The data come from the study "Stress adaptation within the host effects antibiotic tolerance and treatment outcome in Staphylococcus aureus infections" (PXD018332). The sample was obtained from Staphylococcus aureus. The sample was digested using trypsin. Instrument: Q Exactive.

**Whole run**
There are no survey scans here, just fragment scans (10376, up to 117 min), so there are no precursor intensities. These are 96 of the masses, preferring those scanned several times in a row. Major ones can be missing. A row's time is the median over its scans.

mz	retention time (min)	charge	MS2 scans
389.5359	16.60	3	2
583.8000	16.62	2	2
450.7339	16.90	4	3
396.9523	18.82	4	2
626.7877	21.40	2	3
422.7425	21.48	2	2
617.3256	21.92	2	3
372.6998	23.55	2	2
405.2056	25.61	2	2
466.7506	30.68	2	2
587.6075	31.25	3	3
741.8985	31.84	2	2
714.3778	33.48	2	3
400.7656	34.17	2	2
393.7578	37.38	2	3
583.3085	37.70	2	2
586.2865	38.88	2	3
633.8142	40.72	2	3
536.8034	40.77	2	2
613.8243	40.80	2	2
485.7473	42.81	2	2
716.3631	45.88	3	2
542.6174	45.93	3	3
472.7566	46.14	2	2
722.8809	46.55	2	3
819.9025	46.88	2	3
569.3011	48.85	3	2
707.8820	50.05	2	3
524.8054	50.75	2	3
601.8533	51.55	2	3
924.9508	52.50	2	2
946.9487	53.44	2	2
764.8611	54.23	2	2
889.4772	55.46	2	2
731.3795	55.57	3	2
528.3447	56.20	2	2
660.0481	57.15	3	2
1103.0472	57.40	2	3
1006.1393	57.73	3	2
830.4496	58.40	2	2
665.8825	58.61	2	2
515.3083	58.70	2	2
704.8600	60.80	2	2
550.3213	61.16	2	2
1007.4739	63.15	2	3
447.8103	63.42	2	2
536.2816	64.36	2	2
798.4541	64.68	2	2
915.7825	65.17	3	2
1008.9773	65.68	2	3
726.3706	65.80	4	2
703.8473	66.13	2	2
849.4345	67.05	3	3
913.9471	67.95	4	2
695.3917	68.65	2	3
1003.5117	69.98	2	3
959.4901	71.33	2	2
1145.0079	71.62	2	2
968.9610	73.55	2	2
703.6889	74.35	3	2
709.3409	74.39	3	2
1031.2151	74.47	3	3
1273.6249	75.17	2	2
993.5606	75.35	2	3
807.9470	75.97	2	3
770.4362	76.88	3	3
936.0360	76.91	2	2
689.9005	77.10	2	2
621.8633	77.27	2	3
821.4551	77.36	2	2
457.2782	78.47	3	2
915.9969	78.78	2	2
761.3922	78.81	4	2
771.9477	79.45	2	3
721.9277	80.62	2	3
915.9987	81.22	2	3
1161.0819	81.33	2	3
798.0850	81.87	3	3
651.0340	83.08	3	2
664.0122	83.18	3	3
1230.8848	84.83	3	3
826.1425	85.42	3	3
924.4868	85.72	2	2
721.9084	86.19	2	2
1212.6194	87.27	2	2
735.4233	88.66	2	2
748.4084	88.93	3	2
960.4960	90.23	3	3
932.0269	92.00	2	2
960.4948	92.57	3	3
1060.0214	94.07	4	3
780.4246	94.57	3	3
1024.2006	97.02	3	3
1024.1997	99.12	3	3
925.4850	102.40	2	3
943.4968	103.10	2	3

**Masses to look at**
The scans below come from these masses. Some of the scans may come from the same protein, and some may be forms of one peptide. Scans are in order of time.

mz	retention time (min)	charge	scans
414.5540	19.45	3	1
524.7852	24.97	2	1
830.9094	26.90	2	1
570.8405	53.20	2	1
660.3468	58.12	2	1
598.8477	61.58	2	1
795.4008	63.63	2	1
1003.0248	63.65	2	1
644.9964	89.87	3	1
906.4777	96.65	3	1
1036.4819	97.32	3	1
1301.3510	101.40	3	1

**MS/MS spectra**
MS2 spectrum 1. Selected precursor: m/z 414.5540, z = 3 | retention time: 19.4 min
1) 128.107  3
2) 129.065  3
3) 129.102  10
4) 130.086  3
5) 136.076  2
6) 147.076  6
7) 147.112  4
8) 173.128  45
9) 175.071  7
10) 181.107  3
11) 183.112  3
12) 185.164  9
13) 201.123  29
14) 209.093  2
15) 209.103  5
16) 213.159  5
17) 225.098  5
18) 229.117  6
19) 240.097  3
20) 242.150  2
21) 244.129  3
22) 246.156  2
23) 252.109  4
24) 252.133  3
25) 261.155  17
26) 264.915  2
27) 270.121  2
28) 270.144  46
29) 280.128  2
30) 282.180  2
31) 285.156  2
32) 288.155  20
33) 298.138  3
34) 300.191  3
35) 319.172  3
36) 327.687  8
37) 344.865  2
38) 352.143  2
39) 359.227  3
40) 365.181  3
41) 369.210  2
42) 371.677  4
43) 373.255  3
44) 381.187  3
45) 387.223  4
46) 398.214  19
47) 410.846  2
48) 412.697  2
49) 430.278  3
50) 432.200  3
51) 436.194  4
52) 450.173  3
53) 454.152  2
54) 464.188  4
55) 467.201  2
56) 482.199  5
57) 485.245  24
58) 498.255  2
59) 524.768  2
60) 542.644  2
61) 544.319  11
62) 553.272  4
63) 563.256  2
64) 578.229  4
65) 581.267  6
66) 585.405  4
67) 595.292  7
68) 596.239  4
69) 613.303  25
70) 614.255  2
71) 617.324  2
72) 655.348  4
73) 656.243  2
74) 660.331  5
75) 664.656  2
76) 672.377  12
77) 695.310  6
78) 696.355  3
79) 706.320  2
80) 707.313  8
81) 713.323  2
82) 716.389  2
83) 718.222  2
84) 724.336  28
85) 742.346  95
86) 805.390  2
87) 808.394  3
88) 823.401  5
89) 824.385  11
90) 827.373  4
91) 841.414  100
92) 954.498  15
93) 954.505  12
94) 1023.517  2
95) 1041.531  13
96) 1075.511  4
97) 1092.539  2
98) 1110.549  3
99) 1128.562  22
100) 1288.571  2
Best match: ISSLVEQSHNK 99%
Assigned peaks: 841.414 y(7); 742.346 y(6); 270.144 b(3)-H2O; 173.128 a(2); 201.123 b(2); 724.336 y(6)-H2O; 613.303 y(5); 485.245 y(4); 1128.562 y(10); 288.155 b(3); 398.214 y(3); 261.155 y(2); 954.498 y(8); 1041.531 y(9); 824.385 y(7)-NH3; 129.102 y(1)-H2O; 185.164 int(LV-CO); 595.292 y(5)-H2O; 175.071 int(SS); 147.076 int(SS-CO); 229.117 int(VE); 225.098 int(SH); 823.401 y(7)-H2O; 213.159 int(LV); 482.199 int(EQSH); 252.109 int(HN); 371.677 y(6)(2+); 147.112 y(1); 387.223 int(SSLV); 183.112 b(2)-H2O; 244.129 y(2)-NH3; 300.191 int(SLV); 381.187 y(3)-NH3; 1110.549 y(10)-H2O; 130.086 y(1)-NH3; 412.697 y(7)-NH3(2+); 1023.517 y(9)-H2O; 467.201 int(QSHN); 282.180 int(SLV-H2O)

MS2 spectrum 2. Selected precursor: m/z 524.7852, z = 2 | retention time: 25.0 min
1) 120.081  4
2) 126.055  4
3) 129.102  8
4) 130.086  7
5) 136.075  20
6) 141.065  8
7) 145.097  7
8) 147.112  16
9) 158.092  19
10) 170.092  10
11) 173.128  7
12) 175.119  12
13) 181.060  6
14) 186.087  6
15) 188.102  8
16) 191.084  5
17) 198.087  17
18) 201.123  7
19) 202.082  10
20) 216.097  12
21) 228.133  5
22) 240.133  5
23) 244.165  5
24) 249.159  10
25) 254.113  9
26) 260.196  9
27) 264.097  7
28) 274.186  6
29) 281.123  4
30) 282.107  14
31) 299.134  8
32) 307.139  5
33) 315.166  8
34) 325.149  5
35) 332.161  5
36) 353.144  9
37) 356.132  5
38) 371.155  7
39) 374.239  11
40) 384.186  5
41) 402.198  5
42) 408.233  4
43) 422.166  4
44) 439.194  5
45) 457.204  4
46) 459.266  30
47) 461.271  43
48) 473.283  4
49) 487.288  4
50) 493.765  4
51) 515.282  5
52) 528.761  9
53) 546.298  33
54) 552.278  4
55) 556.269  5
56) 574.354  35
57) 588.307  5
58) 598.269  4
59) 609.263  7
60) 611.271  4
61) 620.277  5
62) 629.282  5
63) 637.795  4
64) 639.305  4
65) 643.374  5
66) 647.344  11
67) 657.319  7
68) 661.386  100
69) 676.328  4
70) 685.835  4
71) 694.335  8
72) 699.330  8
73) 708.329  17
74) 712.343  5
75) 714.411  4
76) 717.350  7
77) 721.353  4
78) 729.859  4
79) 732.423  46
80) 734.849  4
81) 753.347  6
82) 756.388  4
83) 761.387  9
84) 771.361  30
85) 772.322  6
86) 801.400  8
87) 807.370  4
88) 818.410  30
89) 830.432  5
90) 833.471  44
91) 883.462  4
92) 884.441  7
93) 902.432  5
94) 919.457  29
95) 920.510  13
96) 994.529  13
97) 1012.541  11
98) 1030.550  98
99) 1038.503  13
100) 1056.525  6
Best match: QSTASLSNIK 99%
Assigned peaks: 661.386 y(6); 732.423 y(7); 833.471 y(8); 461.271 y(4); 574.354 y(5); 771.361 b(8)-H2O; 198.087 b(2)-H2O; 147.112 y(1); 920.510 y(9); 216.097 b(2); 374.239 y(3); 260.196 y(2); 129.102 y(1)-H2O; 188.102 a(2); 299.134 b(3)-H2O; 315.166 int(LSN); 371.155 b(4)-NH3; 130.086 y(1)-NH3; 657.319 b(7)-H2O; 884.441 b(9)-H2O; 402.198 int(SLSN); 643.374 y(6)-H2O; 408.233 y(8)-H2O(2+); 714.411 y(7)-H2O; 457.204 b(5)-H2O

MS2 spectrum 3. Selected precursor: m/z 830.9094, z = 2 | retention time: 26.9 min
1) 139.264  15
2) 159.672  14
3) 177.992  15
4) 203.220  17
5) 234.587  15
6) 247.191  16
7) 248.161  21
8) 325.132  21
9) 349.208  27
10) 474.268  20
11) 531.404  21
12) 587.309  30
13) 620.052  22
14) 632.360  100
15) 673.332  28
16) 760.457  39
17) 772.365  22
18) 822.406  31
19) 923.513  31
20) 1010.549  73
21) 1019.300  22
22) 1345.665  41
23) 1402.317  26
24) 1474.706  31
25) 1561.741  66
Best match: VSEGDYSYKPSVTTK 99%
Assigned peaks: 632.360 y(6); 1010.549 y(9); 1561.741 y(14); 1345.665 y(12); 760.457 y(7); 923.513 y(8); 822.406 prec-NH3(2+); 1474.706 y(13); 587.309 y(10)(2+); 673.332 y(12)(2+); 349.208 y(3); 772.365 y(14)-H2O(2+); 248.161 y(2)

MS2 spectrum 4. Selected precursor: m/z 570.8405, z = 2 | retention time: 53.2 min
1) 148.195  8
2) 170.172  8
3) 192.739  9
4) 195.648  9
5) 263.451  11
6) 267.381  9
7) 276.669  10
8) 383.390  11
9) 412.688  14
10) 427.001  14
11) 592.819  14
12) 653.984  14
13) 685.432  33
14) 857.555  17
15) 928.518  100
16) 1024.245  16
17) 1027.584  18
Best match: LVNELLNVAR 90%
Assigned peaks: 928.518 y(8); 685.432 y(6); 1027.584 y(9)

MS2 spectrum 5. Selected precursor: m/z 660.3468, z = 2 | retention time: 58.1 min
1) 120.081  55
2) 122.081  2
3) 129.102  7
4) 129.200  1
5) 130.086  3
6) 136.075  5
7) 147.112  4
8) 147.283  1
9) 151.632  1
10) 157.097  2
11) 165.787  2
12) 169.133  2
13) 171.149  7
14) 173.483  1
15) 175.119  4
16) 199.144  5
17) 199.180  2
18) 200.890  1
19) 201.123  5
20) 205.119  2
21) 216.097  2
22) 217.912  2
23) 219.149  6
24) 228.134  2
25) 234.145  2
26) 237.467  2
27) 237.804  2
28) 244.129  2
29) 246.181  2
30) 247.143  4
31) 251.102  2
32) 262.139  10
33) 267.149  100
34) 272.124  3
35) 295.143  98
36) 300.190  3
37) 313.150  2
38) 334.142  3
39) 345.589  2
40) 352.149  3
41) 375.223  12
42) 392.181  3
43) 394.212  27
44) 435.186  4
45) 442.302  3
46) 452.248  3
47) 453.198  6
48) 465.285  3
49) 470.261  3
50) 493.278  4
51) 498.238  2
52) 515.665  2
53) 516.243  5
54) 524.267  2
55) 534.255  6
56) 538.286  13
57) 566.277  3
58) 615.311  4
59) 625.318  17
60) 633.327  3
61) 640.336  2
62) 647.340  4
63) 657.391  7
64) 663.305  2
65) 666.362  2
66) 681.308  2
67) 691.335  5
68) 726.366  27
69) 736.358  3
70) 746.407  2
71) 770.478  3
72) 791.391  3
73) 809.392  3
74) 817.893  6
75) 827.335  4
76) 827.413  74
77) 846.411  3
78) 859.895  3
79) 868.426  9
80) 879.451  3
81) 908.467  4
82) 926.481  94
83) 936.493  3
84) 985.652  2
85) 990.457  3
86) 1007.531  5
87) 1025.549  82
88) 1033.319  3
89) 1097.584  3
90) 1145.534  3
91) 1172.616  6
Best match: FFVVTTSYIDK 99%
Assigned peaks: 267.149 a(2); 295.143 b(2); 926.481 y(8); 1025.549 y(9); 827.413 y(7); 120.081 imm. F; 394.212 b(3); 726.366 y(6); 625.318 y(5); 538.286 y(4); 375.223 y(3); 262.139 y(2); 171.149 int(VV-CO); 129.102 y(1)-H2O; 1172.616 y(10); 453.198 int(TTSY); 219.149 int(FV-CO); 199.144 int(VV); 136.075 imm. Y; 1007.531 y(9)-H2O; 201.123 int(VT); 247.143 int(FV); 147.112 y(1); 493.278 b(4); 908.467 y(8)-H2O; 465.285 a(4); 352.149 int(TSY); 392.181 int(YID); 334.142 int(TSY-H2O); 130.086 y(1)-NH3; 300.190 int(VVT); 244.129 y(2)-H2O; 251.102 int(SY)

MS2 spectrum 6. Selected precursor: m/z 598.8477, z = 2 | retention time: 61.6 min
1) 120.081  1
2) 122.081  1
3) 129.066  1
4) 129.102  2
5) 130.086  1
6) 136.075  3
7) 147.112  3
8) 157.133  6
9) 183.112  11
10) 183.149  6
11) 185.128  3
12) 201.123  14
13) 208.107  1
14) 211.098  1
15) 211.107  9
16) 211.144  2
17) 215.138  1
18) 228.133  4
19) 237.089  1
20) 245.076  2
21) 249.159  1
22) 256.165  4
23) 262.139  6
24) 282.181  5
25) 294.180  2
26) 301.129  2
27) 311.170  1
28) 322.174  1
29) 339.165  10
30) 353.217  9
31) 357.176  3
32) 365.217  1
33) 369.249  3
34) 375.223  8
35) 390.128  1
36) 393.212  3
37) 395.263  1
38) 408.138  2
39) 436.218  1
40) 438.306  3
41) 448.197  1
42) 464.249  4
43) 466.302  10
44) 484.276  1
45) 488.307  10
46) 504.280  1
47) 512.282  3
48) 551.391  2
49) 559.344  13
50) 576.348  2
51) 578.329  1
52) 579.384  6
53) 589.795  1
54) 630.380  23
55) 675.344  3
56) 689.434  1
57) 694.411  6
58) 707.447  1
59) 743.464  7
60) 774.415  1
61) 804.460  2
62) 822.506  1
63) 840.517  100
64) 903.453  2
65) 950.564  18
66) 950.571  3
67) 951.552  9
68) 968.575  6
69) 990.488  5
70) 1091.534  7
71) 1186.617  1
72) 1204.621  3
Best match: EVQPIAALLDK 99%
Assigned peaks: 840.517 y(8); 630.380 y(6); 950.564 y(9)-H2O; 201.123 a(2); 559.344 y(5); 339.165 b(3)-H2O; 488.307 y(4); 466.302 int(PIAAL); 353.217 int(PIAA); 951.552 y(9)-NH3; 211.107 b(2)-H2O; 375.223 y(3); 743.464 y(7); 262.139 y(2); 968.575 y(9); 183.149 int(PI-CO); 579.384 int(PIAALL); 282.181 int(PIA); 228.133 int(VQ); 256.165 int(IAA); 357.176 b(3); 369.249 int(IAAL); 147.112 y(1); 804.460 b(8)-H2O; 211.144 int(PI); 129.102 y(1)-H2O; 822.506 y(8)-H2O; 436.218 b(4)-H2O; 130.086 y(1)-NH3
Probably co-isolated: AIEDYLTSEVYHLDK [z=3] - 185.128 b(2); 512.282 y(4); 675.344 y(5); 774.415 y(6); 903.453 y(7); 990.488 y(8); 1091.534 y(9); 1204.621 y(10)

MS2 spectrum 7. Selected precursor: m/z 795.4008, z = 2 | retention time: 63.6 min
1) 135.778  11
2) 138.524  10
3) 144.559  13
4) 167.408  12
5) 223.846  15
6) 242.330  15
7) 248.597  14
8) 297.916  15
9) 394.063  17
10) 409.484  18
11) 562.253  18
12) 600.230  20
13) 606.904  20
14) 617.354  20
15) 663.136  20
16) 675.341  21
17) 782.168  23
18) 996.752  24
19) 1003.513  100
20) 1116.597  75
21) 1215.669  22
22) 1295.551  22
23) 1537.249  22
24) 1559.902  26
Best match: MDQVLTNLIDNASR 90%
Assigned peaks: 1003.513 y(9); 1116.597 y(10); 1215.669 y(11); 675.341 y(6); 562.253 y(5)

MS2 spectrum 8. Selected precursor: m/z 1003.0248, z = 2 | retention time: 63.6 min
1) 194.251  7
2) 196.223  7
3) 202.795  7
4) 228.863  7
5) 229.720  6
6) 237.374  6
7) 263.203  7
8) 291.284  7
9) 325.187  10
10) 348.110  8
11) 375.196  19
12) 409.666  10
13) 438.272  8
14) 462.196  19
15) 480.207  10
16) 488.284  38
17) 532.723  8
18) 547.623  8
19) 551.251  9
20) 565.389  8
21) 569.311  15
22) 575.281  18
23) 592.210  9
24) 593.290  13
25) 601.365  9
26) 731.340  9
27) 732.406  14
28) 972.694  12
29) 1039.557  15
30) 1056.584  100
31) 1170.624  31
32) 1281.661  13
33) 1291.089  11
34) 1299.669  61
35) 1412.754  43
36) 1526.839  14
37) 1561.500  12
Best match: YSQTLIENPGGLMIINNK 99%
Assigned peaks: 1056.584 y(10); 1299.669 y(12); 1412.754 y(13); 488.284 y(4); 1170.624 y(11); 375.196 y(3); 462.196 b(4)-H2O; 575.281 b(5)-H2O; 1039.557 y(10)-NH3; 569.311 int(PGGLMI); 732.406 y(6); 593.290 b(5); 1281.661 y(12)-H2O; 325.187 int(PGGL); 480.207 b(4); 601.365 y(5)

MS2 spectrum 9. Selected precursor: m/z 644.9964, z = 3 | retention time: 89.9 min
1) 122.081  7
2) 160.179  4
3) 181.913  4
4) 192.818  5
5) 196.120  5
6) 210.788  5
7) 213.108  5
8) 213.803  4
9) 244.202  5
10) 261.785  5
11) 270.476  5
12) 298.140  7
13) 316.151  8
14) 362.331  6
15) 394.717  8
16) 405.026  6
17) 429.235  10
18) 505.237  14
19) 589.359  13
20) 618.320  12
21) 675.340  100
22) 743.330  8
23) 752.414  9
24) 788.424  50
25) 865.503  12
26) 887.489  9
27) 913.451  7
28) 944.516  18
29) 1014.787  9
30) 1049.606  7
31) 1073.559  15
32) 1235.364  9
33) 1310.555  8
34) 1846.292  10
Best match: DSLINSMVEGVLGINESR 99%
Assigned peaks: 675.340 y(6); 788.424 y(7); 944.516 y(9); 1073.559 y(10); 505.237 y(4); 618.320 y(5); 429.235 b(4); 887.489 y(8); 316.151 b(3); 394.717 y(7)(2+); 298.140 b(3)-H2O

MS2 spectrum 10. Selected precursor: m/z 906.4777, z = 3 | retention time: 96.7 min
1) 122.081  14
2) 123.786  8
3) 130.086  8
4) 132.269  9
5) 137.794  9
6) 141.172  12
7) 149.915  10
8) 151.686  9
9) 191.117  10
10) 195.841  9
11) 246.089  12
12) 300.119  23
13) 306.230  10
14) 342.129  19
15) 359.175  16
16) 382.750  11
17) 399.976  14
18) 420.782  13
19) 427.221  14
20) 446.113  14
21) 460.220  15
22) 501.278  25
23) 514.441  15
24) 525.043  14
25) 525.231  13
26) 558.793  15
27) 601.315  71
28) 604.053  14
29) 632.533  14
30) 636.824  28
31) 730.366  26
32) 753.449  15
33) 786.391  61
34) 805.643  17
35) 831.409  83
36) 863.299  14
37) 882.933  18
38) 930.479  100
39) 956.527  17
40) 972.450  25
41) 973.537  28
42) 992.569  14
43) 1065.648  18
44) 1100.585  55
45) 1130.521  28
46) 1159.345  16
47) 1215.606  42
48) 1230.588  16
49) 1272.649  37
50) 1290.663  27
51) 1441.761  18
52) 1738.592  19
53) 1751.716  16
Best match: TPISLLQGYTESIVDGIVTEPDEIK 90%
Assigned peaks: 930.479 y(8); 831.409 y(7); 601.315 y(5); 1100.585 y(10); 1215.606 y(11); 1272.649 b(12)-H2O; 973.537 b(9); 1290.663 b(12); 730.366 y(6); 342.129 int(EPD); 956.527 b(9)-NH3; 753.449 b(7); 427.221 int(VTEP); 130.086 y(1)-NH3

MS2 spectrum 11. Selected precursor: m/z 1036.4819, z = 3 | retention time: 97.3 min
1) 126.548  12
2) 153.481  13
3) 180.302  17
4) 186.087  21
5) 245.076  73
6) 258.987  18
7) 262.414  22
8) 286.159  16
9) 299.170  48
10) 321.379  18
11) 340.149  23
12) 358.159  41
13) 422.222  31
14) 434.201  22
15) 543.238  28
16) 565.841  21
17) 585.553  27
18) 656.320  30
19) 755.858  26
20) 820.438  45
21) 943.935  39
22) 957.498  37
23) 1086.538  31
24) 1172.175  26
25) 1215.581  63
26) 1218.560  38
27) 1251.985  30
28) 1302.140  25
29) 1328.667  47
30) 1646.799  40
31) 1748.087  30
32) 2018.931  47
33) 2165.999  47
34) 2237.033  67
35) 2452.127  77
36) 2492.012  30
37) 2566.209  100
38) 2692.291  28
Best match: DEIGQLSQAFNQMSTEIEEHVDALSTSK 90%
Assigned peaks: 2452.127 y(22); 245.076 b(2); 2237.033 y(20); 1215.581 y(11); 299.170 int(IGQ); 2165.999 y(19); 1328.667 y(12); 2018.931 y(18); 820.438 y(8); 358.159 b(3); 943.935 y(17)-H2O(2+); 957.498 y(9); 1086.538 y(10); 422.222 y(4); 656.320 b(6); 543.238 b(5); 340.149 b(3)-H2O; 434.201 int(SQAF); 186.087 int(GQ)

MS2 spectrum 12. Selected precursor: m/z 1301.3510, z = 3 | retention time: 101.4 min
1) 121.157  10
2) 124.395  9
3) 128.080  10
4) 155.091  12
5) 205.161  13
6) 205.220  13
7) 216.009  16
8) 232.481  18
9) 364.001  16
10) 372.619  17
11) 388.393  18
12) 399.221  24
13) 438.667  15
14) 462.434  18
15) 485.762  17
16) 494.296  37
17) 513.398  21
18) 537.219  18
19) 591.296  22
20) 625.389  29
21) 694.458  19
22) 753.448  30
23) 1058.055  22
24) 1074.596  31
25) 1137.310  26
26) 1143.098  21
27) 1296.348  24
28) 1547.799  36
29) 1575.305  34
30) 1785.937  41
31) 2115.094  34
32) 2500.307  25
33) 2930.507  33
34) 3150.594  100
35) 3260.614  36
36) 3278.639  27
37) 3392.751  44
Relative to scan 10, the neutral mass is about 1184.62 Da heavier. Recurring here: that scan's b(7). Moved by the same mass: scan 10's y(5) to 1785.937 (y(16) here), y(8) to 2115.094 (y(19) here).
Best match: TPISLLQGYTESIVDGIVTEPDEIKESLAIVLDESK 90%
Assigned peaks: 1785.937 y(16); 494.296 y(9)(2+); 3260.614 y(30)-NH3; 1575.305 y(29)(2+); 2115.094 y(19); 1074.596 b(10); 753.448 b(7); 625.389 b(6); 399.221 b(4); 591.296 y(5); 1058.055 y(19)(2+); 1143.098 y(21)(2+)

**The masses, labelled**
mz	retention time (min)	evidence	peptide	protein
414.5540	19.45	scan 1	ISSLVEQSHNK	srrB
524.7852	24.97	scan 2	QSTASLSNIK	srrB
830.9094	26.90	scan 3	VSEGDYSYKPSVTTK	srrB
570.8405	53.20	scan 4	LVNELLNVAR	srrB
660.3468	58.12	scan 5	FFVVTTSYIDK	srrB
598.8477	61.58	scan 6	EVQPIAALLDK	srrB
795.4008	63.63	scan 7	MDQVLTNLIDNASR	srrB
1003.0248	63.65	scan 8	YSQTLIENPGGLMIINNK	srrB
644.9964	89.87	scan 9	DSLINSMVEGVLGINESR	srrB
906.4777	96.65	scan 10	TPISLLQGYTESIVDGIVTEPDEIK	srrB
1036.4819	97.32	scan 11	DEIGQLSQAFNQMSTEIEEHVDALSTSK	srrB
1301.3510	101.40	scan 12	TPISLLQGYTESIVDGIVTEPDEIKESLAIVLDESK	srrB

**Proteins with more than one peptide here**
- Scans 1, 2, 3, 4, 5, 6, 7, 8, 9, 10, 11 and 12: 12 peptides of Sensor protein SrrB (srrB, Q9L523). These scans cover residues 54-64, 70-87, 90-99, 213-255, 259-276, 324-334, 373-408, 413-422, 433-443 and 476-489 of its 583 residues.